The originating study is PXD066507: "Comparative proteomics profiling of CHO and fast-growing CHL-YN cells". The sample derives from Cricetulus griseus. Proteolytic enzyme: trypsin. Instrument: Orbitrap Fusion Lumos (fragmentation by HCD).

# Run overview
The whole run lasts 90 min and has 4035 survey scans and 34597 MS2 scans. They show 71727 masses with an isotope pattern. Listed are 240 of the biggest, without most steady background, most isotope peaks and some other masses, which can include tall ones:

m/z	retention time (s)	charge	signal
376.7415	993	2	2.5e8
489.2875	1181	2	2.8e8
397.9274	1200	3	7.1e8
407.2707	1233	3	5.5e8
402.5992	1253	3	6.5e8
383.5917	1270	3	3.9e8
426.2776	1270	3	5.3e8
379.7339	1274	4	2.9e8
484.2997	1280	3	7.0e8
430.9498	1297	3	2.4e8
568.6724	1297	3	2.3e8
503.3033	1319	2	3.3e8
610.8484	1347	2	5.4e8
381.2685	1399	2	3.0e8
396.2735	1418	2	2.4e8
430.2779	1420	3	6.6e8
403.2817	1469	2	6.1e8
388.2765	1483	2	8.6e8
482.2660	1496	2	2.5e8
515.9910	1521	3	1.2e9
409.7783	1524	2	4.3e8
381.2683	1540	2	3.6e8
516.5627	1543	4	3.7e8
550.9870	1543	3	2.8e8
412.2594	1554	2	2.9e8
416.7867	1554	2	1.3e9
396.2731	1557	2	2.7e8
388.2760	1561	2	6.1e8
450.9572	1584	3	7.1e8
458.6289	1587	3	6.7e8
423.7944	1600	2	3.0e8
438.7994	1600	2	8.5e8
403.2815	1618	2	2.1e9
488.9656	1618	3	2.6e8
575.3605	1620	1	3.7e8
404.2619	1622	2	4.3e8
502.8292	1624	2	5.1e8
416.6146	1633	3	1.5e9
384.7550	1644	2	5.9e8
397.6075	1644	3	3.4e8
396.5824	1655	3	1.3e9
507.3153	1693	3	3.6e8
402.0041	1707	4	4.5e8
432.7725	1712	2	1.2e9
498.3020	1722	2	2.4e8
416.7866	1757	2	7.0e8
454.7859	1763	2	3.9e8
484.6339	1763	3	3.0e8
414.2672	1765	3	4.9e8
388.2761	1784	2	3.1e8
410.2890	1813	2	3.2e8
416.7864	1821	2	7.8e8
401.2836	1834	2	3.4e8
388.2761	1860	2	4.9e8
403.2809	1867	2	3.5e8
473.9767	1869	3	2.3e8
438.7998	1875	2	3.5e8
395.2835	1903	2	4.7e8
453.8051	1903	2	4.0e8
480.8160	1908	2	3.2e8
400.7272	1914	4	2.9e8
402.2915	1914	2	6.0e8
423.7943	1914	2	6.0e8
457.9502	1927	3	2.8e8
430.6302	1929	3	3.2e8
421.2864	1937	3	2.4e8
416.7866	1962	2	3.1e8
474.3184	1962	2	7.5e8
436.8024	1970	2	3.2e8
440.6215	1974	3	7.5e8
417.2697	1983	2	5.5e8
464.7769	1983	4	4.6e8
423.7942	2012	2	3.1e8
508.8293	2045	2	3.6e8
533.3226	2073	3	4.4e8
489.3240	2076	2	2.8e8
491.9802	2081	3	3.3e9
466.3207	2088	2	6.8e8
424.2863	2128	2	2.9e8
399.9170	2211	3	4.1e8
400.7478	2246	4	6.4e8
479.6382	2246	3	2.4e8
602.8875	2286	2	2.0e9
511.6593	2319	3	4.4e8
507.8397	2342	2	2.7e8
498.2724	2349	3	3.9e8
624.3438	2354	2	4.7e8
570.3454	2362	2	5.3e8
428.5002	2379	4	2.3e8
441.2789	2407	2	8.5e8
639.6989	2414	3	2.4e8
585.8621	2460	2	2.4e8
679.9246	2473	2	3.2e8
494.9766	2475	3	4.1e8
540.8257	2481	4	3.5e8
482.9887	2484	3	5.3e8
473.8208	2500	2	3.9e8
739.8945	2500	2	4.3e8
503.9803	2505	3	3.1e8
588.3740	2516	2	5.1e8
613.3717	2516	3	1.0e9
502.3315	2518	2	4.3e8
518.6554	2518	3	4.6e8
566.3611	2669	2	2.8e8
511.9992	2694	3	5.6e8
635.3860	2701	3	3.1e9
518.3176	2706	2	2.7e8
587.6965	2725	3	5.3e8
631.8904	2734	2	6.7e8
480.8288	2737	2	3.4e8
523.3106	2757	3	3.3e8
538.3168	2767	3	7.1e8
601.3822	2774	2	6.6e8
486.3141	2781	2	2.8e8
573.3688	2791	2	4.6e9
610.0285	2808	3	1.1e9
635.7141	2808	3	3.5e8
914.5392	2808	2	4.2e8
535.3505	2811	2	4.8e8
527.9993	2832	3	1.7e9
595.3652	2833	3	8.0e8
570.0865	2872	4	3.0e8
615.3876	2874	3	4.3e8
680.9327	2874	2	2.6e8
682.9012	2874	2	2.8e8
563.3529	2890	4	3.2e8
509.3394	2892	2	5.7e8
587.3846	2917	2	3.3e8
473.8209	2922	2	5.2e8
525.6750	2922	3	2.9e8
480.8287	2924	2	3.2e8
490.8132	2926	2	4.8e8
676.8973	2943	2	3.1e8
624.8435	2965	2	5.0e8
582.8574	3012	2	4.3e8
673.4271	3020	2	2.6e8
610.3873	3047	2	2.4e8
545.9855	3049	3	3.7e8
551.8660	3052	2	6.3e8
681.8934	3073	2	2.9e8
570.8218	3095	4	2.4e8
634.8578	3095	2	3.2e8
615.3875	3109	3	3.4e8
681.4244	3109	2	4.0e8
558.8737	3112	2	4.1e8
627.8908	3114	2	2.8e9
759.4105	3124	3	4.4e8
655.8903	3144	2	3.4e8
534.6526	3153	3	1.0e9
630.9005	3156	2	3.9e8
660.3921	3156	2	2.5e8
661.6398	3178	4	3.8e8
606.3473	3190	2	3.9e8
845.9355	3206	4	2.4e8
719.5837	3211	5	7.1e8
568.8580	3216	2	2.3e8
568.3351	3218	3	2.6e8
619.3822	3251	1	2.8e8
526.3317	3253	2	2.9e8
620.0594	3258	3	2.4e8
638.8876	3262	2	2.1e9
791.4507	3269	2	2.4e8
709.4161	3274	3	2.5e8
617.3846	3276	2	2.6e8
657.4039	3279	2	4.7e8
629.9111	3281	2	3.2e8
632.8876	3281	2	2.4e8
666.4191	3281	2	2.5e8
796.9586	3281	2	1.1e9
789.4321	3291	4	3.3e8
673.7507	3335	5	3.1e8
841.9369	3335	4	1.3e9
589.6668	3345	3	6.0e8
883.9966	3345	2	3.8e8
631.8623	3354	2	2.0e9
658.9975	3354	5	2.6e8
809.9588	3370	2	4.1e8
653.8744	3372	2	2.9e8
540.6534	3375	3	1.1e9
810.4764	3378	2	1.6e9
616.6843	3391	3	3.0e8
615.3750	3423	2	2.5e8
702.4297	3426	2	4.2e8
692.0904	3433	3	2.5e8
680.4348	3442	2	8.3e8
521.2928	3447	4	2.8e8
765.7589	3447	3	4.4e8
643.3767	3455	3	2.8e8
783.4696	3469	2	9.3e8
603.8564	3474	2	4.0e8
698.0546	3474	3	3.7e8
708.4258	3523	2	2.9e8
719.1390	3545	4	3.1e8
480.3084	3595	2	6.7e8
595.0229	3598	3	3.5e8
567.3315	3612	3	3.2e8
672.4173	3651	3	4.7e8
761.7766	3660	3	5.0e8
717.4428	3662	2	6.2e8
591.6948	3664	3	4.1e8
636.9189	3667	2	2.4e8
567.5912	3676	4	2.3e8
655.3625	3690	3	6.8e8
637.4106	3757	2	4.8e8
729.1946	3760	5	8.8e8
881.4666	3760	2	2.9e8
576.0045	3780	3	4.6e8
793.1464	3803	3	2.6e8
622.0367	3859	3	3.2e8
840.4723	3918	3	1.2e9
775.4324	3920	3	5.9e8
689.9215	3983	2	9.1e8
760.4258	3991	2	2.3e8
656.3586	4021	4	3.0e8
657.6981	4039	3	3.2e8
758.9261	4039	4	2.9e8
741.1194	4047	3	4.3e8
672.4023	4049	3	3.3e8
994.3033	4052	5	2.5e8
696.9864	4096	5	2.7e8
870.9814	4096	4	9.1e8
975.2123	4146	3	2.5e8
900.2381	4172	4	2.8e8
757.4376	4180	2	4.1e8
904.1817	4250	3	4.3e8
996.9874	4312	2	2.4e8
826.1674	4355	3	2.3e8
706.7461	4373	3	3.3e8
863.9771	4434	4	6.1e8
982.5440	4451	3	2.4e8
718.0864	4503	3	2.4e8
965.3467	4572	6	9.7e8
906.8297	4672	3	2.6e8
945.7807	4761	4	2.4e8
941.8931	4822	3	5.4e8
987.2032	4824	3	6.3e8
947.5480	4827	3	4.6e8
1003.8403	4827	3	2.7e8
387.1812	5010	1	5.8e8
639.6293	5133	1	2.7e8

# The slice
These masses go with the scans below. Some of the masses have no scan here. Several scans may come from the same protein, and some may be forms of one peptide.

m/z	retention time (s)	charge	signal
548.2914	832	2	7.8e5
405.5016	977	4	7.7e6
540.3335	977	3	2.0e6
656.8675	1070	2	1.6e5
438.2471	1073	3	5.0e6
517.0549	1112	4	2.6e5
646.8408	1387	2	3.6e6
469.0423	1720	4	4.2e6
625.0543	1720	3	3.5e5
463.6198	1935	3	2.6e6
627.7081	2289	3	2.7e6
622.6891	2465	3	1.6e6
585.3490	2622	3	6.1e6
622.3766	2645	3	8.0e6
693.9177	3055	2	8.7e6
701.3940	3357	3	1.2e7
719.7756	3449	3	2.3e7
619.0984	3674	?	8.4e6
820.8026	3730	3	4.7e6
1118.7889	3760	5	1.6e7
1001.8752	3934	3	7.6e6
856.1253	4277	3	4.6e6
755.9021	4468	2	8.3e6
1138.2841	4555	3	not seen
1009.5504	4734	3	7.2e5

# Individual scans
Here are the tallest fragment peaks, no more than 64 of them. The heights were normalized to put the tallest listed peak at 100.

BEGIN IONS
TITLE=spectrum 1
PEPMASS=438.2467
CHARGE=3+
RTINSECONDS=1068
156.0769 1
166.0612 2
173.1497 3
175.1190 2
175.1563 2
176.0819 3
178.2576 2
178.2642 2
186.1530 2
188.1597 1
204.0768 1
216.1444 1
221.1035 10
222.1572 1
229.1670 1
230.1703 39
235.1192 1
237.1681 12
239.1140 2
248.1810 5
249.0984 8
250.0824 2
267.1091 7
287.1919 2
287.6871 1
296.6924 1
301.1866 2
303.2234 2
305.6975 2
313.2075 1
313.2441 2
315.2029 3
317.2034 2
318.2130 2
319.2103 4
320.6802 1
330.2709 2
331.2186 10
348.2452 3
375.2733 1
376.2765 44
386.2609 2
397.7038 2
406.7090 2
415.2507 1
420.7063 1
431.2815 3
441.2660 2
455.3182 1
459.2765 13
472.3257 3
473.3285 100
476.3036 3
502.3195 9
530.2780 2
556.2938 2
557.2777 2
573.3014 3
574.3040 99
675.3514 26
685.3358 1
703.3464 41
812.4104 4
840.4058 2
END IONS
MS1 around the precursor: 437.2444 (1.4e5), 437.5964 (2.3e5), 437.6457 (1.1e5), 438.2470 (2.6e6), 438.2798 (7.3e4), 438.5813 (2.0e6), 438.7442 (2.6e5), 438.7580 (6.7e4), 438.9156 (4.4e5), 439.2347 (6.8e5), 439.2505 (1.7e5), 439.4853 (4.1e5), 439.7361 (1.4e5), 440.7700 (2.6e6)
Candidates: {"[TMT6plex]-TQDEHPK[TMT6plex]": "secure"}
Explained peaks:
m/z 473.3285: y2
m/z 574.3040: b3
m/z 376.2765: y1
m/z 703.3464: b4
m/z 230.1703: tag ion
m/z 675.3514: a4
m/z 459.2765: b2
m/z 237.1681: y2++
m/z 331.2186: b1
m/z 249.0984: int(EH-H2O)
m/z 267.1091: int(EH)
m/z 812.4104: a5
m/z 431.2815: a2
m/z 303.2234: a1
m/z 840.4058: b5
m/z 239.1140: int(EH-CO)
m/z 557.2777: b3-NH3
m/z 441.2660: b2-H2O
m/z 556.2938: b3-H2O
m/z 305.6975: y3++
m/z 685.3358: b4-H2O
m/z 235.1192: int(HP)
m/z 455.3182: y2-H2O
m/z 420.7063: b5++

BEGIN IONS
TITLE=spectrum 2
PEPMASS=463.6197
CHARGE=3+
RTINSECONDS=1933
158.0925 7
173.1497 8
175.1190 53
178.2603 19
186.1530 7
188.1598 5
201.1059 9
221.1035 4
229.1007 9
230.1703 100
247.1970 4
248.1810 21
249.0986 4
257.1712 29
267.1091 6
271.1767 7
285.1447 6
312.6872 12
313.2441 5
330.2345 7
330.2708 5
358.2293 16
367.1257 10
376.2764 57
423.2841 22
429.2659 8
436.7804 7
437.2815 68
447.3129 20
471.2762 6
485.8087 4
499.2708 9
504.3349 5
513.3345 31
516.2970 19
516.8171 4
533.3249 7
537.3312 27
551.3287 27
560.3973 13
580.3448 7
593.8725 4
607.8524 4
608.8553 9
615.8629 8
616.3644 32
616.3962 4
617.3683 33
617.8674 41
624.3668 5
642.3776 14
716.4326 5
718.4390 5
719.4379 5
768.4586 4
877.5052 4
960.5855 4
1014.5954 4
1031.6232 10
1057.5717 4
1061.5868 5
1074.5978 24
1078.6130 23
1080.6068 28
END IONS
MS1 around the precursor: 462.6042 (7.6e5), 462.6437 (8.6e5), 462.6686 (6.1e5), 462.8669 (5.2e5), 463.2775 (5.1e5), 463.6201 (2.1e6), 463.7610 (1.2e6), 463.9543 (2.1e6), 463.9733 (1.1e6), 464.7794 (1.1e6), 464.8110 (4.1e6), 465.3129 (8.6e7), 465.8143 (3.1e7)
Candidates: {"[TMT6plex]-QASK[TMT6plex]PMIR": "secure"}
Explained peaks:
m/z 230.1703: tag ion
m/z 437.2815: b4++
m/z 175.1190: y1
m/z 551.3287: b6++
m/z 516.2970: b3
m/z 358.2293: b1
m/z 1031.6232: y7
m/z 499.2708: b3-NH3
m/z 429.2659: b2
m/z 158.0925: y1-NH3
m/z 330.2345: a1
m/z 271.1767: y2-NH3
m/z 485.8087: b5++
m/z 960.5855: y6
m/z 1014.5954: y7-NH3

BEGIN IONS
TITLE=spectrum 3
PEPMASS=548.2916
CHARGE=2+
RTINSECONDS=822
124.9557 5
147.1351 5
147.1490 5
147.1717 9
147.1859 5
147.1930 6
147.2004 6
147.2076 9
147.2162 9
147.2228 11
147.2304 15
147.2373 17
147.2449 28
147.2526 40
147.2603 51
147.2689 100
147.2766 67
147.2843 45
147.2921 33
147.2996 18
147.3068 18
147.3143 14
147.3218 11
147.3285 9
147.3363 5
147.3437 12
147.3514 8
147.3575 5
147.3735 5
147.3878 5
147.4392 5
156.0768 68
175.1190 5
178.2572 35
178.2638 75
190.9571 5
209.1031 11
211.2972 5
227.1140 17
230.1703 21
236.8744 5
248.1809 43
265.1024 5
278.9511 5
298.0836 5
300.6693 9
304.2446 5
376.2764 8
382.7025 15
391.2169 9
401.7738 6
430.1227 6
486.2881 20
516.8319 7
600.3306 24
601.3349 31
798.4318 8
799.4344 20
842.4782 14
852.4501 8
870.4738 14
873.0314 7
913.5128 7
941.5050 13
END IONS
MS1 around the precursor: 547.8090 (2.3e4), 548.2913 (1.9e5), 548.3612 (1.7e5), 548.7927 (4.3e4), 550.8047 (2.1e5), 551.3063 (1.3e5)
Candidates: {"[TMT6plex]-QQNPTAAH": "favoured"}
Explained peaks:
m/z 156.0768: y1
m/z 600.3306: b3
m/z 230.1703: tag ion
m/z 486.2881: b2
m/z 227.1140: y2
m/z 209.1031: y2-H2O
m/z 798.4318: b5
m/z 852.4501: b6-NH3

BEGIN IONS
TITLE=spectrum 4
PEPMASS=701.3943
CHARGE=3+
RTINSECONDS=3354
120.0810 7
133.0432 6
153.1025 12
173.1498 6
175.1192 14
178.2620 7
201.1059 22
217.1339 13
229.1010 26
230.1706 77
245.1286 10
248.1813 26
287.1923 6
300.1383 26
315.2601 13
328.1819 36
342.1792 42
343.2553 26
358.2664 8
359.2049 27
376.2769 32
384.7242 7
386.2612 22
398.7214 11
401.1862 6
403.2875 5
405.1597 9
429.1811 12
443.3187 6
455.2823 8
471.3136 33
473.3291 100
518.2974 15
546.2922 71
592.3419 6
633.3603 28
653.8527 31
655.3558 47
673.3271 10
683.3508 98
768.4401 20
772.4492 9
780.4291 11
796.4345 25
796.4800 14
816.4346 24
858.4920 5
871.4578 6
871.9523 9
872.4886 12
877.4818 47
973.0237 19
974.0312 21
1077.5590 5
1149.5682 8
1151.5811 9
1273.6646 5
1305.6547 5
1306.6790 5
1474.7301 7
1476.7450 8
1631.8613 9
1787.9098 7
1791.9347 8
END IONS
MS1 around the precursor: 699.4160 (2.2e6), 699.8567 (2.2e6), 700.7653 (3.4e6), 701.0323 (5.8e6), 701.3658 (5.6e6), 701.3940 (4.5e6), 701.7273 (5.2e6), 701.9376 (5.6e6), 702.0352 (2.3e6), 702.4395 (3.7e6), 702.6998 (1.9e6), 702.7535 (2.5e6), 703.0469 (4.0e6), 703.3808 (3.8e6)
Candidates: {"[TMT6plex]-LQPLDFK[TMT6plex]ENAEPSR": "secure"}
Explained peaks:
m/z 230.1706: tag ion
m/z 342.1792: y3-NH3
m/z 471.3136: b2
m/z 653.8527: y9++
m/z 359.2049: y3
m/z 343.2553: b1
m/z 816.4346: y12++
m/z 175.1192: y1
m/z 796.4800: b5
m/z 315.2601: a1
m/z 872.4886: b11++
m/z 673.3271: y6
m/z 772.4492: b9++
m/z 1631.8613: y12
m/z 871.9523: y13-NH3++
m/z 120.0810: Imm-F
m/z 443.3187: a2
m/z 871.4578: y13-H2O++
Another precursor seems to contribute: [TMT6plex]-GVC[Carbamidomethyl]HIPMAEPFC[Carbamidomethyl]PK[TMT6plex]/3 at m/z 701.03, with y1 376.2769, b2 386.2612, y2 473.3291, b3 546.2922, y3 633.3603, b4 683.3508, y4 780.4291, b5 796.4345, y5 877.4818, y7 1077.5590, y9 1305.6547

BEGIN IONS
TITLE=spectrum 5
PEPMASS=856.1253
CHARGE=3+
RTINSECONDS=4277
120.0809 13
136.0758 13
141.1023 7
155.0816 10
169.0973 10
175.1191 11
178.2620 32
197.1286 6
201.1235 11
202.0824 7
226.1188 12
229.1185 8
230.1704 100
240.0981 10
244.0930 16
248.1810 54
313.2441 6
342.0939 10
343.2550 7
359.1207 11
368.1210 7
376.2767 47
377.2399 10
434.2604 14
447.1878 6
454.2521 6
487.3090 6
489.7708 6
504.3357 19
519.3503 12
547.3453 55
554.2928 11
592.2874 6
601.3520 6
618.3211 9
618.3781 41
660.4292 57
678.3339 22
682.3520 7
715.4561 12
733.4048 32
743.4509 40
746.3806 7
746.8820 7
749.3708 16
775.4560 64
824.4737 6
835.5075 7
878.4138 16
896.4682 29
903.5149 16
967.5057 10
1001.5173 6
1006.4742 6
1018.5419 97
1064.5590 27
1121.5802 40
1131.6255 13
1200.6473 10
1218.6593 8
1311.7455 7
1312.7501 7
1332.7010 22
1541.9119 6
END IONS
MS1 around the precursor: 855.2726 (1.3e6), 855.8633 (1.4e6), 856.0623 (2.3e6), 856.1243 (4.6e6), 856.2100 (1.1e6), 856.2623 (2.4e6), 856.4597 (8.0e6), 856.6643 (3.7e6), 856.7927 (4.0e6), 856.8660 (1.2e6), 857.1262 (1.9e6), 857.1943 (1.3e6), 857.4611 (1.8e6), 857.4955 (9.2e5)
Candidates: {"[TMT6plex]-FGLLDQDLSNIGPAYDNQK[TMT6plex]": "secure"}
Explained peaks:
m/z 230.1704: tag ion
m/z 1018.5419: b7
m/z 775.4560: b5
m/z 660.4292: b4
m/z 547.3453: b3
m/z 376.2767: y1
m/z 618.3781: y3
m/z 1121.5802: y8
m/z 733.4048: y4
m/z 896.4682: y5
m/z 1064.5590: y7
m/z 1332.7010: b10
m/z 504.3357: y2
m/z 903.5149: b6
m/z 244.0930: int(DQ)
m/z 434.2604: b2
m/z 136.0758: Imm-Y
m/z 120.0809: Imm-F
m/z 1131.6255: b8
m/z 519.3503: a3
m/z 226.1188: int(GPA)
m/z 201.1235: int(LS)
m/z 359.1207: int(DQD)
m/z 967.5057: y6
m/z 155.0816: int(GP)
m/z 377.2399: b1
m/z 169.0973: int(PA)
m/z 1200.6473: b9-H2O
m/z 1218.6593: b9
m/z 229.1185: int(LD)
m/z 141.1023: int(PA-CO)
m/z 202.0824: int(SN)
m/z 601.3520: y3-NH3
m/z 1001.5173: b7-NH3
m/z 487.3090: y2-NH3
m/z 447.1878: int(PAYD)

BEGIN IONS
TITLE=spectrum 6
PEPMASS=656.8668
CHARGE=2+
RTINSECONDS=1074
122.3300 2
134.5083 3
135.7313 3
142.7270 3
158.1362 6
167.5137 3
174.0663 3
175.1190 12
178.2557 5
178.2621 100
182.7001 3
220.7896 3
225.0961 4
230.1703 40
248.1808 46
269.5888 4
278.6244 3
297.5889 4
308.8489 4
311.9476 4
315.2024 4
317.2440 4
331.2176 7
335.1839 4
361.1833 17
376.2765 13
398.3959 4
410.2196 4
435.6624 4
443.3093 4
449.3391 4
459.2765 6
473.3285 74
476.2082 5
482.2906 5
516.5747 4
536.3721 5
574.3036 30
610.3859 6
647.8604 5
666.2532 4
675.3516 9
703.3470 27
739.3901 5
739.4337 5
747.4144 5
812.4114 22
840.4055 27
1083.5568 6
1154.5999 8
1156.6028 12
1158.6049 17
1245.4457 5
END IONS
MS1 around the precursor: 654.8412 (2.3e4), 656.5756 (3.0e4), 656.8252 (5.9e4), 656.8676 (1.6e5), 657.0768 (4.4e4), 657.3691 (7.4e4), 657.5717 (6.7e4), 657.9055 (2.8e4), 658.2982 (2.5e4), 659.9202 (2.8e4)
Same neutral mass as scan 1, in a different charge state and at about the same time. Shared peaks include scan 1's b1, b2, b3, b4, b5, y1 and y2.
Candidates: {"[TMT6plex]-TQDEHPK[TMT6plex]": "secure"}
Explained peaks:
m/z 473.3285: y2
m/z 230.1703: tag ion
m/z 574.3036: b3
m/z 703.3470: b4
m/z 840.4055: b5
m/z 812.4114: a5
m/z 376.2765: y1
m/z 675.3516: a4
m/z 331.2176: b1
m/z 459.2765: b2
m/z 610.3859: y3
m/z 739.4337: y4
m/z 647.8604: p-H2O++

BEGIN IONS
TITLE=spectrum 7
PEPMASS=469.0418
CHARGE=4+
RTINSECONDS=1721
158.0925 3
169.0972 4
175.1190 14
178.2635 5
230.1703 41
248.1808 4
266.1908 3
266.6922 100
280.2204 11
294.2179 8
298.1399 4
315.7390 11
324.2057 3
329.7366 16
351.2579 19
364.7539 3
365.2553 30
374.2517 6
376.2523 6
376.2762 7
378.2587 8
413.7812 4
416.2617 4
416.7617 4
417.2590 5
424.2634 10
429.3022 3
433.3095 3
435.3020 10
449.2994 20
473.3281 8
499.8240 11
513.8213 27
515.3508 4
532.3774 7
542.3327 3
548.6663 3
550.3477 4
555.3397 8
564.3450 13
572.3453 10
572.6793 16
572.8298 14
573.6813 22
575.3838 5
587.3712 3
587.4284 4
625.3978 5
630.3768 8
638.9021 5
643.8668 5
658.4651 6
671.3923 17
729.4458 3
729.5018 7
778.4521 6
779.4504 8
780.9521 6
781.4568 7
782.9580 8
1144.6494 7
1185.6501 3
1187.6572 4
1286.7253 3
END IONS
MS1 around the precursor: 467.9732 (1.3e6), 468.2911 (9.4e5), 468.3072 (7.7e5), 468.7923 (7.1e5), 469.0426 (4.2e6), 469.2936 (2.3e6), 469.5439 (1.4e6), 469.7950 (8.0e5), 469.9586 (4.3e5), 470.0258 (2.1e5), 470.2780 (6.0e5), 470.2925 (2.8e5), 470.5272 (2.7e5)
Candidates: {"[TMT6plex]-K[TMT6plex]AAPAETVDK[TMT6plex]R": "secure"}
Explained peaks:
m/z 266.6922: y2++
m/z 230.1703: tag ion
m/z 365.2553: b3++
m/z 513.8213: b6++
m/z 449.2994: b5++
m/z 671.3923: b9++
m/z 329.7366: b2++
m/z 175.1190: y1
m/z 572.8298: y8++
m/z 564.3450: b7++
m/z 424.2634: y5++
m/z 630.3768: y3-NH3
m/z 294.2179: b1++
m/z 555.3397: b7-H2O++
m/z 1144.6494: y8
m/z 729.5018: b3
m/z 532.3774: y2
m/z 658.4651: b2
m/z 643.8668: y10++
m/z 515.3508: y2-NH3
m/z 413.7812: b4++
m/z 587.4284: b1
m/z 169.0972: int(AP)
m/z 298.1399: int(PAE)
m/z 158.0925: y1-NH3
m/z 1286.7253: y10
m/z 324.2057: y3++
m/z 729.4458: y4-NH3

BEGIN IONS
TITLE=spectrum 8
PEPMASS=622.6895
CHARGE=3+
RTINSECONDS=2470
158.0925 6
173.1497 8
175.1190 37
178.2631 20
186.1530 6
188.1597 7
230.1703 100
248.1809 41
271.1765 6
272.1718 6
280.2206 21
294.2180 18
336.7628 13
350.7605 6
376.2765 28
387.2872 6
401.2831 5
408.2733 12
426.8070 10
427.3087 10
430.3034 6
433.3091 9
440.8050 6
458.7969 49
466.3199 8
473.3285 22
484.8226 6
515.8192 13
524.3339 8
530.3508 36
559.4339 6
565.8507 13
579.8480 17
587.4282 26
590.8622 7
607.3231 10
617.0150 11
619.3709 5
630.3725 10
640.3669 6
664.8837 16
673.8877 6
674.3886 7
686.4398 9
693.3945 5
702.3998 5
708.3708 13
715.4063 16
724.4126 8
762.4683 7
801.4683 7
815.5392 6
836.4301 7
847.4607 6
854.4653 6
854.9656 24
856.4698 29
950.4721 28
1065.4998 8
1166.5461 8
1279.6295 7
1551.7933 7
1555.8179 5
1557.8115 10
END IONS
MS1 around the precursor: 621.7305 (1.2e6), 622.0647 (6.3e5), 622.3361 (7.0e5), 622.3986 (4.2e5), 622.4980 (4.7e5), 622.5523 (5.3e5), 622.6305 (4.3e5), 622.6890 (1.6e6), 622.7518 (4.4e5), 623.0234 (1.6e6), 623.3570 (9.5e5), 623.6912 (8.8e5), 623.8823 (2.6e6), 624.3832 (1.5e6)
Candidates: {"[TMT6plex]-K[TMT6plex]LTDNQTSTMIR": "secure"}
Explained peaks:
m/z 230.1703: tag ion
m/z 458.7969: b4++
m/z 175.1190: y1
m/z 950.4721: y8
m/z 587.4282: b1
m/z 294.2180: b1++
m/z 579.8480: b6++
m/z 664.8837: b8-H2O++
m/z 715.4063: b9-H2O++
m/z 515.8192: b5++
m/z 708.3708: y6
m/z 617.0150: p-NH3+++
m/z 607.3231: y5
m/z 630.3725: b7++
m/z 724.4126: b9++
m/z 1065.4998: y9
m/z 1166.5461: y10
m/z 1279.6295: y11
m/z 674.3886: b8++ isotope
m/z 836.4301: y7
m/z 350.7605: b2++
m/z 559.4339: a1
m/z 673.8877: b8++
m/z 271.1765: y2-NH3
m/z 158.0925: y1-NH3
m/z 401.2831: b3++

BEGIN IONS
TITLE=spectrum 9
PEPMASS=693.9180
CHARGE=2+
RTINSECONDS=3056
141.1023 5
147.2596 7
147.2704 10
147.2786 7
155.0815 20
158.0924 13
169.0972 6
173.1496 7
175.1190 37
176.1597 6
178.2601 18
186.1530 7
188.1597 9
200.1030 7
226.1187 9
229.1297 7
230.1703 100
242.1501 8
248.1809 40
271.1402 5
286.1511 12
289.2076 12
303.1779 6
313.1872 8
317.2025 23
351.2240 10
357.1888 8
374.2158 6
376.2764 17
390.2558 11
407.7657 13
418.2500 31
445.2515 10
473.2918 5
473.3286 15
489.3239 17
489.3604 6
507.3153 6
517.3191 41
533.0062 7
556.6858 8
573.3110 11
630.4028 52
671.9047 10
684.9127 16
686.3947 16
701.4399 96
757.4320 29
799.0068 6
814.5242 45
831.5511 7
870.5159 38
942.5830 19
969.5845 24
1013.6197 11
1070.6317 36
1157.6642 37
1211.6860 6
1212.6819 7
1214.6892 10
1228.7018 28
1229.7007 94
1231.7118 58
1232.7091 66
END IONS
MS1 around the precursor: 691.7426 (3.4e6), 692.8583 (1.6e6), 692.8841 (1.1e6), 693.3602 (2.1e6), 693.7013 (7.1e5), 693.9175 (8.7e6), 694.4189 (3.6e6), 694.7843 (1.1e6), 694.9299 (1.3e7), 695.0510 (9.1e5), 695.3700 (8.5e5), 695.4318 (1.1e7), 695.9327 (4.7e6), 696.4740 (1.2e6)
Candidates: {"[TMT6plex]-STVLALQAAGAR": "secure"}
Explained peaks:
m/z 230.1703: tag ion
m/z 701.4399: b5
m/z 630.4028: b4
m/z 814.5242: b6
m/z 517.3191: b3
m/z 870.5159: y9
m/z 175.1190: y1
m/z 1070.6317: y11
m/z 418.2500: b2
m/z 757.4320: y8
m/z 969.5845: y10
m/z 317.2025: b1
m/z 942.5830: b7
m/z 489.3239: a3
m/z 684.9127: p-H2O++
m/z 686.3947: y7
m/z 158.0924: y1-NH3
m/z 289.2076: a1
m/z 286.1511: y3-NH3
m/z 1013.6197: b8
m/z 573.3110: y6
m/z 390.2558: a2
m/z 445.2515: y5
m/z 357.1888: y4-NH3
m/z 242.1501: int(LQ)
m/z 313.1872: int(ALQ)
m/z 200.1030: int(QA)
m/z 229.1297: y2-NH3
m/z 374.2158: y4
m/z 303.1779: y3
m/z 271.1402: int(QAA)

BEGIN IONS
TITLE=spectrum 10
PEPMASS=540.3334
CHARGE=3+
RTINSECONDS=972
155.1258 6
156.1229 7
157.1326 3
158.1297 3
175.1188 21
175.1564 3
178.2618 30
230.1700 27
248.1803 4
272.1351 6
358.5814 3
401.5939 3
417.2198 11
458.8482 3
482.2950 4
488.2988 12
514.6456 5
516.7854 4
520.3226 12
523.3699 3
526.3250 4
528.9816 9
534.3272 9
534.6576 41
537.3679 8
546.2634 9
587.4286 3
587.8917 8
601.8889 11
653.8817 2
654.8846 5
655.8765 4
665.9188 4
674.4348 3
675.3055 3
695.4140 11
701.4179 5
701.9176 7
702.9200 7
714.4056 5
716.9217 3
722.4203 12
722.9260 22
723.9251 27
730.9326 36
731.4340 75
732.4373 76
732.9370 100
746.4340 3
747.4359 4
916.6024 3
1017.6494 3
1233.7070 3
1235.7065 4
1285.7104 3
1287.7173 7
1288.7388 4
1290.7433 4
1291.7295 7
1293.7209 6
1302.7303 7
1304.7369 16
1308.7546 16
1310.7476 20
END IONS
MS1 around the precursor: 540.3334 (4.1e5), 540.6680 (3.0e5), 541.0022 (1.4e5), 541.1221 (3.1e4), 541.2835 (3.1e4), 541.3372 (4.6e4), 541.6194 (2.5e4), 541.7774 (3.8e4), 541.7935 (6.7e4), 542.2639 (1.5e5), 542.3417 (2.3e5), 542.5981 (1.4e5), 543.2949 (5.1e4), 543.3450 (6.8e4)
Candidates: {"[TMT6plex]-K[TMT6plex]K[TMT6plex]EEQNR": "secure"}
Explained peaks:
m/z 534.6576: p-NH3+++
m/z 230.1700: tag ion
m/z 175.1188: y1
m/z 601.8889: b4++
m/z 417.2198: y3
m/z 546.2634: y4
m/z 534.3272: p-H2O+++
m/z 537.3679: b3++
m/z 272.1351: y2-NH3
m/z 665.9188: b5++
m/z 516.7854: y6++
m/z 587.4286: b1
m/z 675.3055: y5

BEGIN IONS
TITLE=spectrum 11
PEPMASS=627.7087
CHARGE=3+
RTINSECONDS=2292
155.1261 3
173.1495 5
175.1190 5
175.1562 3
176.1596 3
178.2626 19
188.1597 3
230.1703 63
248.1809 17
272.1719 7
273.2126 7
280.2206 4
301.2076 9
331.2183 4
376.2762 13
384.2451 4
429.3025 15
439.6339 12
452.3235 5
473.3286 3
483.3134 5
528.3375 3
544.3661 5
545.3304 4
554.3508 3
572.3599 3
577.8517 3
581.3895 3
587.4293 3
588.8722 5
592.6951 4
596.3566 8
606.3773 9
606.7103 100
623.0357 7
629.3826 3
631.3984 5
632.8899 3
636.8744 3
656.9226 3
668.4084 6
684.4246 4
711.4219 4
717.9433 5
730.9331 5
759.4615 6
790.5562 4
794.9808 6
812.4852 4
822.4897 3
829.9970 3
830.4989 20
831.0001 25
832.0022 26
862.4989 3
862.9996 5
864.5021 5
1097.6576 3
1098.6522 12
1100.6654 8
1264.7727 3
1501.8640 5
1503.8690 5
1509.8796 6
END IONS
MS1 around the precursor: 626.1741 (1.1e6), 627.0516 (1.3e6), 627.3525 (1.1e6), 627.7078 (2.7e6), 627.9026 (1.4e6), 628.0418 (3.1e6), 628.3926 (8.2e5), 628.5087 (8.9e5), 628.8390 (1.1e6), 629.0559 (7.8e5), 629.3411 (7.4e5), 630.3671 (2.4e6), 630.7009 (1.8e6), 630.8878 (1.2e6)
Candidates: {"[TMT6plex]-AM[Oxidation]VASGSELGK[TMT6plex]K[TMT6plex]": "probable"}
Explained peaks:
m/z 230.1703: tag ion
m/z 376.2762: y1
m/z 606.3773: p-CH4SO+++
m/z 301.2076: b1
m/z 273.2126: a1
m/z 588.8722: y7++
m/z 452.3235: y4++
m/z 483.3134: b3-CH4SO
m/z 790.5562: y3
m/z 384.2451: b2-CH4SO
m/z 554.3508: b4-CH4SO

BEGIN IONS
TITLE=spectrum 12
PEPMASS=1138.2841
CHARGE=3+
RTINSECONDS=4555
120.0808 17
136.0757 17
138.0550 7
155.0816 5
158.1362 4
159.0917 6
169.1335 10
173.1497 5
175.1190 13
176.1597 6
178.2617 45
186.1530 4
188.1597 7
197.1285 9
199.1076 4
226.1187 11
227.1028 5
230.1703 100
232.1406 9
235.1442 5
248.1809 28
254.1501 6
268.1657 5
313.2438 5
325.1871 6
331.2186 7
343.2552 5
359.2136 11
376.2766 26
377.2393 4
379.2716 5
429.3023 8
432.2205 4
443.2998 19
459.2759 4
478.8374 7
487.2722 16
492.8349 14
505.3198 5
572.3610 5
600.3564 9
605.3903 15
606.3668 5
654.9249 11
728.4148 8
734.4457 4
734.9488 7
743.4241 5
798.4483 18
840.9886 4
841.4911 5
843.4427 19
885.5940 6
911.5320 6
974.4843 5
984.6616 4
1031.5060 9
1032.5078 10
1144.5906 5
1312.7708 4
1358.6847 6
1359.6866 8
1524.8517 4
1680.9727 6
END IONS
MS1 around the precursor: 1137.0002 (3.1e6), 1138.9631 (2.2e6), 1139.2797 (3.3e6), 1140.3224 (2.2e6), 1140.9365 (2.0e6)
Candidates: {"[TMT6plex]-EQLQDMGLVDLFNPDK[TMT6plex]AQLPGIVAEGR picked at isotope +1": "probable"}
Explained peaks:
m/z 230.1703: tag ion
m/z 843.4427: b5
m/z 798.4483: y8
m/z 120.0808: Imm-F
m/z 487.2722: b2
m/z 175.1190: y1
m/z 359.2136: b1
m/z 1032.5078: b7 isotope
m/z 1031.5060: b7
m/z 232.1406: y2
m/z 600.3564: b3
m/z 728.4148: b4
m/z 1359.6866: b10 isotope
m/z 734.9488: y12++ isotope
m/z 331.2186: a1
m/z 911.5320: y9
m/z 1358.6847: b10
m/z 1144.5906: b8
m/z 572.3610: a3
m/z 268.1657: int(LPG)
m/z 974.4843: b6
m/z 432.2205: y4
m/z 459.2759: a2
m/z 734.4457: y12++

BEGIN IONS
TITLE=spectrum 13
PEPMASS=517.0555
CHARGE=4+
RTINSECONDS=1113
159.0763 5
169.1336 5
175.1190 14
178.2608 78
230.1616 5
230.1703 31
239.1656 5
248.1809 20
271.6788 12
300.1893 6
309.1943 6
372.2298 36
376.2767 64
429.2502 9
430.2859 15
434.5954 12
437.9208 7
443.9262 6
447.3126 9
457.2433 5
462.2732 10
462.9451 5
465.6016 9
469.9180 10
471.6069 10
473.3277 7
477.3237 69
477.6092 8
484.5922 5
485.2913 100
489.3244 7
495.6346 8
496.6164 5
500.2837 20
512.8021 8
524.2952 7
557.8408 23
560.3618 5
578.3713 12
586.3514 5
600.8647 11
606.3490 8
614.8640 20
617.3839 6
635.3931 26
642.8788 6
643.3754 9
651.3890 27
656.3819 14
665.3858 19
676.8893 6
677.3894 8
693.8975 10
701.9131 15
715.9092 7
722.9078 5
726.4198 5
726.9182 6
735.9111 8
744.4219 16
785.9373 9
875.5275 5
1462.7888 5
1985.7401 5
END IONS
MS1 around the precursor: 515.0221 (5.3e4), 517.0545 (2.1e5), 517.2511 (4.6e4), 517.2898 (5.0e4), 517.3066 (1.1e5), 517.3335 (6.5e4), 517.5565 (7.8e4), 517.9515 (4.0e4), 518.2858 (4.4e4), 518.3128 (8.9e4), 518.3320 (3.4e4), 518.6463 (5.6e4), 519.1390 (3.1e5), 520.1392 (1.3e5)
Candidates: {"[TMT6plex]-RK[TMT6plex]QQDGGTTGTTK[TMT6plex]": "secure"}
Explained peaks:
m/z 477.3237: y2
m/z 376.2767: y1
m/z 372.2298: b5+++
m/z 230.1703: tag ion
m/z 635.3931: y4
m/z 557.8408: b5++
m/z 614.8640: b7++
m/z 665.3858: b8++
m/z 744.4219: b10++
m/z 656.3819: b8-H2O++
m/z 578.3713: y3
m/z 785.9373: b11-H2O++
m/z 606.3490: b7-NH3++
m/z 477.6092: b9+++
m/z 735.9111: b10-NH3++
m/z 512.8021: p-NH3++++
m/z 715.9092: b9++
m/z 309.1943: y4-H2O++
m/z 617.3839: y4-H2O
m/z 443.9262: b8+++
m/z 560.3618: y3-H2O
m/z 159.0763: int(GT)
m/z 239.1656: y2++
m/z 586.3514: b6++
m/z 230.1616: y2-H2O++
m/z 496.6164: b10+++

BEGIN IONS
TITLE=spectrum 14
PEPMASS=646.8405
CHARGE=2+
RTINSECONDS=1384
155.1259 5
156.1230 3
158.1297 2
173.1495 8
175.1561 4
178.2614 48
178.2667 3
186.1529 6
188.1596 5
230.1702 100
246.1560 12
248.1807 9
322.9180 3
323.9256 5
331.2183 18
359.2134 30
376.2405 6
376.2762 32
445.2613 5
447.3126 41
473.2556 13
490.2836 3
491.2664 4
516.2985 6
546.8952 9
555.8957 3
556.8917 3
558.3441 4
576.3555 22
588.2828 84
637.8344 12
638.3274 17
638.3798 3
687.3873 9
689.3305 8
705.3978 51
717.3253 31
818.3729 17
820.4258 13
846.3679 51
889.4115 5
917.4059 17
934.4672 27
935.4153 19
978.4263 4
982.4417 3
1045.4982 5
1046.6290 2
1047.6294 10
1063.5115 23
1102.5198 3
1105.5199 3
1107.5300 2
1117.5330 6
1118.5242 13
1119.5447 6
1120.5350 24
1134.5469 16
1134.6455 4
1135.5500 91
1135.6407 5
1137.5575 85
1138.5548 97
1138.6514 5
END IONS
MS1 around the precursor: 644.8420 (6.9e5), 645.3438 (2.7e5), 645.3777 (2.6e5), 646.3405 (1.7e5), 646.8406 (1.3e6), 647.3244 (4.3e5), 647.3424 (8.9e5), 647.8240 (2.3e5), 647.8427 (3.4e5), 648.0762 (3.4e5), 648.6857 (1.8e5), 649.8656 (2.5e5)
Candidates: {"[TMT6plex]-ENDEEAK[TMT6plex]": "secure"}
Explained peaks:
m/z 230.1702: tag ion
m/z 588.2828: b3
m/z 705.3978: y4
m/z 846.3679: b5
m/z 447.3126: y2
m/z 376.2762: y1
m/z 717.3253: b4
m/z 359.2134: b1
m/z 934.4672: y6
m/z 576.3555: y3
m/z 331.2183: a1
m/z 638.3274: p-NH3++
m/z 818.3729: a5
m/z 917.4059: b6
m/z 473.2556: b2
m/z 820.4258: y5
m/z 637.8344: p-H2O++
m/z 687.3873: y4-H2O
m/z 689.3305: a4
m/z 445.2613: a2
m/z 889.4115: a6
m/z 558.3441: y3-H2O

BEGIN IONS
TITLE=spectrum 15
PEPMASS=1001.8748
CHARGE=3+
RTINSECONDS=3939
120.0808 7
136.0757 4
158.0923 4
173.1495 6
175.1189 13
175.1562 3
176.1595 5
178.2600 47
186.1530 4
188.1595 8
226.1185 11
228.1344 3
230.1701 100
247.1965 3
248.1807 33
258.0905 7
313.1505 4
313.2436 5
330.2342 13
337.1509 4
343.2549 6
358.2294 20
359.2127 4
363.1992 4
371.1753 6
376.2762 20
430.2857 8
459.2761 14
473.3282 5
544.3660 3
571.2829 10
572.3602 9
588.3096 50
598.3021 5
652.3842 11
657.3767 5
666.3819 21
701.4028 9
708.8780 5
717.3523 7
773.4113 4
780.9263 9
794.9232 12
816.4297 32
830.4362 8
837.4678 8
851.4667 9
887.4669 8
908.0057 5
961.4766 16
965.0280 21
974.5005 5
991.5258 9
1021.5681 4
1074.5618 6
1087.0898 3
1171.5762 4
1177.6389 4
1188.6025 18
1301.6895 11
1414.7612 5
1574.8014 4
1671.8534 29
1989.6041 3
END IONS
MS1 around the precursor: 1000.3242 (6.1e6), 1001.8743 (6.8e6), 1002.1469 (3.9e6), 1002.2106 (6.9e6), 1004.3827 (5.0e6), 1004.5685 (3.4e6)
Candidates: {"[TMT6plex]-QTLEDASK[TMT6plex]PC[Carbamidomethyl]LINIMIEPQSTR picked at isotope +1": "secure"}
Explained peaks:
m/z 230.1701: tag ion
m/z 588.3096: y5
m/z 816.4297: b5
m/z 1671.8534: y14
m/z 965.0280: b13++
m/z 666.3819: b8++
m/z 358.2294: b1
m/z 1188.6025: y10
m/z 961.4766: y8
m/z 459.2761: b2
m/z 175.1189: y1
m/z 330.2342: a1
m/z 794.9232: b10++
m/z 1301.6895: y11
m/z 226.1185: int(PQ)
m/z 571.2829: y5-NH3
m/z 851.4667: b11++
m/z 572.3602: b3
m/z 701.4028: b4
m/z 887.4669: b6
m/z 830.4362: y7
m/z 717.3523: y6
m/z 258.0905: int(PC[Carbamidomethyl])
m/z 371.1753: int(PC[Carbamidomethyl]L)
m/z 1074.5618: y9
m/z 657.3767: b8-H2O++
m/z 598.3021: int(PC[Carbamidomethyl]LIN)
m/z 1414.7612: y12
m/z 908.0057: b12++
m/z 974.5005: b7
m/z 1171.5762: y10-NH3
m/z 1574.8014: y13
m/z 363.1992: y3
m/z 1021.5681: b14++
m/z 313.1505: int(PQS)
m/z 158.0923: y1-NH3
m/z 228.1344: int(IN)
m/z 1087.0898: b15++
m/z 544.3660: a3

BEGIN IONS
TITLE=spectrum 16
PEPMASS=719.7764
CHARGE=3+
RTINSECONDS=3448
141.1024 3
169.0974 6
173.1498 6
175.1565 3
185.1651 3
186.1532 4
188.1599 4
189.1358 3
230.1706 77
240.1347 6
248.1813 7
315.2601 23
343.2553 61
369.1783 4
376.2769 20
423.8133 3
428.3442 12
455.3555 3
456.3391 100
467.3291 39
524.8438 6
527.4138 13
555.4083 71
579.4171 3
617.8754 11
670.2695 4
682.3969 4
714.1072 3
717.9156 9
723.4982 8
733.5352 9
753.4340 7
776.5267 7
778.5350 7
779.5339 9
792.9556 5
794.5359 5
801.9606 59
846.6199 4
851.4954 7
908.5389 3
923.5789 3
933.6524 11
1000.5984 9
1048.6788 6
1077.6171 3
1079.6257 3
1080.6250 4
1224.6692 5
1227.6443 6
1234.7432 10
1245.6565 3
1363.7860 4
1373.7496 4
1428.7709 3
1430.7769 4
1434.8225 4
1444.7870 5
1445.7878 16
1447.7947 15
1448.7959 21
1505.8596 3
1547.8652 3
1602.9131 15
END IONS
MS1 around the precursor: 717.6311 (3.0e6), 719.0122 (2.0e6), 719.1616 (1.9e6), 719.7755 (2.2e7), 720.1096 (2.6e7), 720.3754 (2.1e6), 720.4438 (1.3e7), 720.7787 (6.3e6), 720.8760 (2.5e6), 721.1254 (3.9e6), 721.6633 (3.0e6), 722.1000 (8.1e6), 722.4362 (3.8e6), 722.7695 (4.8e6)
Candidates: {"[TMT6plex]-LLVPAAEGEDSLK[TMT6plex]K[TMT6plex]": "secure"}
Explained peaks:
m/z 456.3391: b2
m/z 230.1706: tag ion
m/z 555.4083: b3
m/z 343.2553: b1
m/z 801.9606: y11++
m/z 467.3291: y4++
m/z 315.2601: a1
m/z 376.2769: y1
m/z 1602.9131: y11
m/z 527.4138: a3
m/z 428.3442: a2
m/z 617.8754: y7++
m/z 933.6524: y4
m/z 1234.7432: y7
m/z 733.5352: y2
m/z 717.9156: y9++
m/z 723.4982: b5
m/z 851.4954: y12++
m/z 753.4340: y10++
m/z 776.5267: b6-H2O
m/z 524.8438: y5++
m/z 240.1347: int(PAA)
m/z 1048.6788: y5
m/z 169.0974: int(PA)
m/z 794.5359: b6
m/z 1224.6692: b10
m/z 792.9556: y11-H2O++
m/z 682.3969: y8++
m/z 1363.7860: y8
m/z 369.1783: int(PAAE)
m/z 1434.8225: y9
m/z 846.6199: y3
m/z 423.8133: y3++
m/z 714.1072: p-NH3+++
m/z 923.5789: b7
m/z 141.1024: int(PA-CO)
m/z 1505.8596: y10

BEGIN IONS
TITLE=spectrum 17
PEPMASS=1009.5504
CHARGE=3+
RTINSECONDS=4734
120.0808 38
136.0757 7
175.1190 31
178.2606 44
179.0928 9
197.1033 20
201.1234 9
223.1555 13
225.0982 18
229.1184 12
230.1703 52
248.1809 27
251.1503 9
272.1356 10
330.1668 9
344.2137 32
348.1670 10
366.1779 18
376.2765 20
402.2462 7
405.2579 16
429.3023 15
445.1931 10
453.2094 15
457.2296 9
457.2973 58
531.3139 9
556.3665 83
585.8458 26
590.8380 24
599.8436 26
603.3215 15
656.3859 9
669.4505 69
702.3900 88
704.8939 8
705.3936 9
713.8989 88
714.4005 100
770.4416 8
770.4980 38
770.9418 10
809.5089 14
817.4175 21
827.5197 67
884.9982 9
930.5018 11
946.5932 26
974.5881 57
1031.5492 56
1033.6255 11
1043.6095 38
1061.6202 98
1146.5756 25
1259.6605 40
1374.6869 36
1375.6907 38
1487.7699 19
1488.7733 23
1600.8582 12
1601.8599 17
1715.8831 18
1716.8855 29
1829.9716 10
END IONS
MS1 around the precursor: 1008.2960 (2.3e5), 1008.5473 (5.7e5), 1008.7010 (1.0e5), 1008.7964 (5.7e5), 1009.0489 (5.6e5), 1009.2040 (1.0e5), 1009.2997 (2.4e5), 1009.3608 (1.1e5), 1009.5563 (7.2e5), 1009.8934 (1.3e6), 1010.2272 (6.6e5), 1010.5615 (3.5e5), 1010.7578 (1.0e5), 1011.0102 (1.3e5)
Candidates: {"[TMT6plex]-NLVLTGFSHIDLIDLDTIDVSNLNR": "secure"}
Explained peaks:
m/z 714.4005: b11++ isotope
m/z 1061.6202: b8
m/z 702.3900: y6
m/z 713.8989: b11++
m/z 556.3665: b3
m/z 669.4505: b4
m/z 827.5197: b6
m/z 457.2973: b2
m/z 974.5881: b7
m/z 1031.5492: y9
m/z 230.1703: tag ion
m/z 1259.6605: y11
m/z 1043.6095: b8-H2O
m/z 120.0808: Imm-F
m/z 1375.6907: y12 isotope
m/z 770.4980: b5
m/z 1374.6869: y12
m/z 344.2137: b1
m/z 175.1190: y1
m/z 1716.8855: y15 isotope
m/z 599.8436: b9++
m/z 946.5932: a7
m/z 1146.5756: y10
m/z 590.8380: b9-H2O++
m/z 1488.7733: y13 isotope
m/z 817.4175: y7
m/z 197.1033: int(SH-CO)
m/z 1487.7699: y13
m/z 1715.8831: y15
m/z 366.1779: int(HID)
m/z 225.0982: int(SH)
m/z 1601.8599: y14 isotope
m/z 453.2094: int(SHID)
m/z 429.3023: a2
m/z 603.3215: y5
m/z 809.5089: b6-H2O
m/z 223.1555: int(HI-CO)
m/z 229.1184: int(ID)
m/z 1600.8582: y14
m/z 1033.6255: a8
m/z 930.5018: y8
m/z 770.9418: b12++ isotope
m/z 272.1356: y2-NH3
m/z 445.1931: int(DLDT)
m/z 251.1503: int(HI)
m/z 457.2296: int(DLID)
m/z 656.3859: b10++
m/z 705.3936: b11-H2O++ isotope
m/z 201.1234: int(ID-CO)
m/z 330.1668: int(LDT)
m/z 704.8939: b11-H2O++
m/z 770.4416: b12++
m/z 402.2462: y3

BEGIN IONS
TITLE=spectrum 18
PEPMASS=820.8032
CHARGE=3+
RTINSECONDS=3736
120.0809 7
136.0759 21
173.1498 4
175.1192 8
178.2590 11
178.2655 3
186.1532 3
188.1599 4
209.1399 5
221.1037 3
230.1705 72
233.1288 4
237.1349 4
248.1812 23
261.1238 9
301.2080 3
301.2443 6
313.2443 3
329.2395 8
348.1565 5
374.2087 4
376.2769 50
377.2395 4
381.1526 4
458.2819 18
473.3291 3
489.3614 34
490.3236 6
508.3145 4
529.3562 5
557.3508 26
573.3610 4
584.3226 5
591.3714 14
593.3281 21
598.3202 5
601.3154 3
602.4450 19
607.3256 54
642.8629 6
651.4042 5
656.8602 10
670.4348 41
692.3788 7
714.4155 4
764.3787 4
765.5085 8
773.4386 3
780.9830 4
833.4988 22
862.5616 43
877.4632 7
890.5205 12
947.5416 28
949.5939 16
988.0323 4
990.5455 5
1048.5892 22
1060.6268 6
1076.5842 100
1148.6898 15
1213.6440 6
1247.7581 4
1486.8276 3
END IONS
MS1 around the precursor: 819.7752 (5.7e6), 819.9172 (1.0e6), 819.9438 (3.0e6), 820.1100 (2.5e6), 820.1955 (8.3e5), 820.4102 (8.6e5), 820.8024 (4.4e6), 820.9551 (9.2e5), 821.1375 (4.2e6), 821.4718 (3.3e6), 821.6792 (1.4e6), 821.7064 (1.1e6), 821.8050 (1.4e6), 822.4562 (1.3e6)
Candidates: {"[TMT6plex]-VEVLYGGEHVAQSPYILK[TMT6plex]": "secure"}
Explained peaks:
m/z 1076.5842: b8
m/z 230.1705: tag ion
m/z 607.3256: b9++
m/z 376.2769: y1
m/z 862.5616: y5
m/z 670.4348: b4
m/z 489.3614: y2
m/z 947.5416: b7
m/z 557.3508: b3
m/z 1048.5892: a8
m/z 833.4988: b5
m/z 136.0759: Imm-Y
m/z 602.4450: y3
m/z 458.2819: b2
m/z 949.5939: y6
m/z 1148.6898: y8
m/z 890.5205: b6
m/z 656.8602: b10++
m/z 261.1238: int(PY)
m/z 765.5085: y4
m/z 329.2395: b1
m/z 692.3788: b11++
m/z 1213.6440: b9
m/z 1060.6268: y7-NH3
m/z 301.2443: a1
m/z 598.3202: b9-H2O++
m/z 209.1399: int(HV-CO)
m/z 348.1565: int(SPY)
m/z 529.3562: a3
m/z 233.1288: int(PY-CO)
m/z 374.2087: int(PYI)
m/z 1247.7581: y9
m/z 237.1349: int(HV)
m/z 381.1526: int(GGEH)

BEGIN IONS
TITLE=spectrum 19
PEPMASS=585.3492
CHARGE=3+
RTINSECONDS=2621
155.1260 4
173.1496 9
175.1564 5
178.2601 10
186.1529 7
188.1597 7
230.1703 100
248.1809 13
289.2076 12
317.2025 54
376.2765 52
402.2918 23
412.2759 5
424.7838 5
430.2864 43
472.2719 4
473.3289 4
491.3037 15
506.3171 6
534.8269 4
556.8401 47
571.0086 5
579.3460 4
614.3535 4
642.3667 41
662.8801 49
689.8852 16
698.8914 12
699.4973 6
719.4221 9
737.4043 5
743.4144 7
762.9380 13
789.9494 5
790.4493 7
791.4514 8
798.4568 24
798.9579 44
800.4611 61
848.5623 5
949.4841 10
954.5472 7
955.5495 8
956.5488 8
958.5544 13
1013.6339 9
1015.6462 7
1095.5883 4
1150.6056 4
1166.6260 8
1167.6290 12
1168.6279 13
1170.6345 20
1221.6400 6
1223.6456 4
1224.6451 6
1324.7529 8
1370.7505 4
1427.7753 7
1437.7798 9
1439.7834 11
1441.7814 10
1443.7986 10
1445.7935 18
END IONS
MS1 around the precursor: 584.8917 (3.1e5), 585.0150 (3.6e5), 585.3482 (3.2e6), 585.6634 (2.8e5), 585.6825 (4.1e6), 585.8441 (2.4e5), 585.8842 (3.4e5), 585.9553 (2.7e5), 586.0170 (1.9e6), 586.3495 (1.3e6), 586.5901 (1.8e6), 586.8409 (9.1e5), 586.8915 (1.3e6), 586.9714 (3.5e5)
Candidates: {"[TMT6plex]-SLPDTYK[TMT6plex]DK[TMT6plex]": "secure"}
Explained peaks:
m/z 230.1703: tag ion
m/z 317.2025: b1
m/z 376.2765: y1
m/z 662.8801: y7++
m/z 556.8401: y5++
m/z 430.2864: b2
m/z 642.3667: b4
m/z 402.2918: a2
m/z 689.8852: b8++
m/z 491.3037: y2
m/z 289.2076: a1
m/z 949.4841: int(PDTYK[TMT6plex]D)
m/z 719.4221: y8++
m/z 1324.7529: y7
m/z 743.4144: b5
m/z 506.3171: y4++
m/z 737.4043: int(DTYK[TMT6plex])
m/z 424.7838: y3++
m/z 412.2759: b2-H2O
m/z 848.5623: y3
m/z 614.3535: y6++
m/z 579.3460: p-H2O+++

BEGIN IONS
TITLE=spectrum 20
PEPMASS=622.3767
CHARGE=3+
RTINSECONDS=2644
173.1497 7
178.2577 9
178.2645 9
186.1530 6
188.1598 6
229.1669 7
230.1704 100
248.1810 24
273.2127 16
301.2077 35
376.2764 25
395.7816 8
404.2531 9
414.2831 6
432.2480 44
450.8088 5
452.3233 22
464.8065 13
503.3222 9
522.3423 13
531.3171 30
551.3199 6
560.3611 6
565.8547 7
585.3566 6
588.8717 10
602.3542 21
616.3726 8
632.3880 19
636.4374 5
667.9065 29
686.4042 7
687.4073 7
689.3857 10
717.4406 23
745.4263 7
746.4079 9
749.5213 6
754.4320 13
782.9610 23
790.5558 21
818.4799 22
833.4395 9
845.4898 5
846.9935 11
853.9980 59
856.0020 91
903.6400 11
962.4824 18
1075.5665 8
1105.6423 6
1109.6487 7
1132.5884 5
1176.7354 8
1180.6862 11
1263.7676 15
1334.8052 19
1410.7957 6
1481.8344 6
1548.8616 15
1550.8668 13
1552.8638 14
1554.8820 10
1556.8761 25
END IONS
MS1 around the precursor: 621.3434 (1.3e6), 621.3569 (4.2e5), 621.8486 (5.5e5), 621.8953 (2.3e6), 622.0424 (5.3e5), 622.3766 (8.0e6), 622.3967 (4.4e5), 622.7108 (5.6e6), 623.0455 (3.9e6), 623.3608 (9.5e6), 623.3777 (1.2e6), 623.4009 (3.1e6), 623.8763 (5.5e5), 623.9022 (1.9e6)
Relative to scan 11, this peptide measures about 16.00 Da lighter. Shared peaks include that scan's b1, y1, y3, y4++ and y7++.
Candidates: {"[TMT6plex]-AMVASGSELGK[TMT6plex]K[TMT6plex]": "secure"}
Explained peaks:
m/z 230.1704: tag ion
m/z 432.2480: b2
m/z 301.2077: b1
m/z 531.3171: b3
m/z 667.9065: y9++
m/z 376.2764: y1
m/z 782.9610: y11++
m/z 717.4406: y10++
m/z 452.3233: y4++
m/z 602.3542: b4
m/z 790.5558: y3
m/z 1334.8052: y9
m/z 632.3880: y8++
m/z 962.4824: b8
m/z 273.2127: a1
m/z 1263.7676: y8
m/z 903.6400: y4
m/z 588.8717: y7++
m/z 689.3857: b5
m/z 833.4395: b7
m/z 404.2531: a2
m/z 503.3222: a3
m/z 746.4079: b6
m/z 616.3726: p-H2O+++
m/z 1176.7354: y7
m/z 1075.5665: b9
m/z 395.7816: y3++
m/z 745.4263: b11++
m/z 560.3611: y6++
m/z 1132.5884: b10

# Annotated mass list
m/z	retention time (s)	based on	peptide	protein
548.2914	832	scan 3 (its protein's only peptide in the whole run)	[TMT6plex]-QQNPTAAH (uncertain)	Leukocyte receptor cluster (LRC) member 1 (A0A3L7H547), if the peptide is right (rests on one peptide)
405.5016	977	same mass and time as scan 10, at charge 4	[TMT6plex]-K[TMT6plex]K[TMT6plex]EEQNR	KH domain-containing RNA-binding protein QKI (A0A8C2LXQ9)
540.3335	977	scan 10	[TMT6plex]-K[TMT6plex]K[TMT6plex]EEQNR	KH domain-containing RNA-binding protein QKI (A0A8C2LXQ9)
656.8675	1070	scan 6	[TMT6plex]-TQDEHPK[TMT6plex]	Ash2l
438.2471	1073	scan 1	[TMT6plex]-TQDEHPK[TMT6plex]	Ash2l
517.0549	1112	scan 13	[TMT6plex]-RK[TMT6plex]QQDGGTTGTTK[TMT6plex]	Ash2l
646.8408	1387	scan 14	[TMT6plex]-ENDEEAK[TMT6plex]	Poglut3
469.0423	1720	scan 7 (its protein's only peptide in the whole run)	[TMT6plex]-K[TMT6plex]AAPAETVDK[TMT6plex]R	Selenoh (rests on one peptide)
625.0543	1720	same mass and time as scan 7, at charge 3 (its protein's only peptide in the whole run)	[TMT6plex]-K[TMT6plex]AAPAETVDK[TMT6plex]R	Selenoh (rests on one peptide)
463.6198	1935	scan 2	[TMT6plex]-QASK[TMT6plex]PMIR	Poglut3
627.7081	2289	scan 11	[TMT6plex]-AM[Oxidation]VASGSELGK[TMT6plex]K[TMT6plex]	Ak2
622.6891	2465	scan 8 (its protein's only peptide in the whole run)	[TMT6plex]-K[TMT6plex]LTDNQTSTMIR	Ago2 (rests on one peptide)
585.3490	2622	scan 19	[TMT6plex]-SLPDTYK[TMT6plex]DK[TMT6plex]	Ash2l
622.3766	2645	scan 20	[TMT6plex]-AMVASGSELGK[TMT6plex]K[TMT6plex]	Ak2
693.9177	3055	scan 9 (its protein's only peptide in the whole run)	[TMT6plex]-STVLALQAAGAR	Dcxr (rests on one peptide)
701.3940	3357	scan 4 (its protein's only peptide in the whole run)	[TMT6plex]-LQPLDFK[TMT6plex]ENAEPSR	Antithrombin-III (G3GZL3) (rests on one peptide)
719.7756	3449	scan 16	[TMT6plex]-LLVPAAEGEDSLK[TMT6plex]K[TMT6plex]	KH domain-containing RNA-binding protein QKI (A0A8C2LXQ9)
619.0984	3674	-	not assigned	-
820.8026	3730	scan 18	[TMT6plex]-VEVLYGGEHVAQSPYILK[TMT6plex]	Poglut3
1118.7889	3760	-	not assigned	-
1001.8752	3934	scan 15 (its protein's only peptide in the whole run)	[TMT6plex]-QTLEDASK[TMT6plex]PC[Carbamidomethyl]LINIMIEPQSTR picked at isotope +1	Hacl1 (rests on one peptide)
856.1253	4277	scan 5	[TMT6plex]-FGLLDQDLSNIGPAYDNQK[TMT6plex]	Ash2l
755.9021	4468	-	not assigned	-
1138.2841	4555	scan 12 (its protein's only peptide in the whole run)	[TMT6plex]-EQLQDMGLVDLFNPDK[TMT6plex]AQLPGIVAEGR picked at isotope +1	Antithrombin-III (G3GZL3) (rests on one peptide)
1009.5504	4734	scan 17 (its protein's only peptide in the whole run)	[TMT6plex]-NLVLTGFSHIDLIDLDTIDVSNLNR	Uba2 (rests on one peptide)

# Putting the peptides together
- Scans 1, 5, 6, 13 and 19: 4 peptides of Set1/Ash2 histone methyltransferase complex subunit ASH2 (Ash2l, A0A9J7K455). These scans cover residues 177-183, 249-267, 295-307 and 496-504 of its 705 residues.
- Scans 2, 14 and 18: 3 peptides of KDEL motif-containing protein 2 (Poglut3, A0A061I344). These scans cover residues 115-132, 432-438 and 472-479 of its 507 residues.
- Scans 4 and 12: 2 peptides of Antithrombin-III (I79_003298, G3GZL3). These scans cover residues 1156-1169 and 1319-1345 of its 1418 residues.
- Scans 10 and 16: 2 peptides of KH domain-containing RNA-binding protein QKI (LOC118238127, A0A8C2LXQ9). These scans cover residues 133-139 and 178-191 of its 341 residues.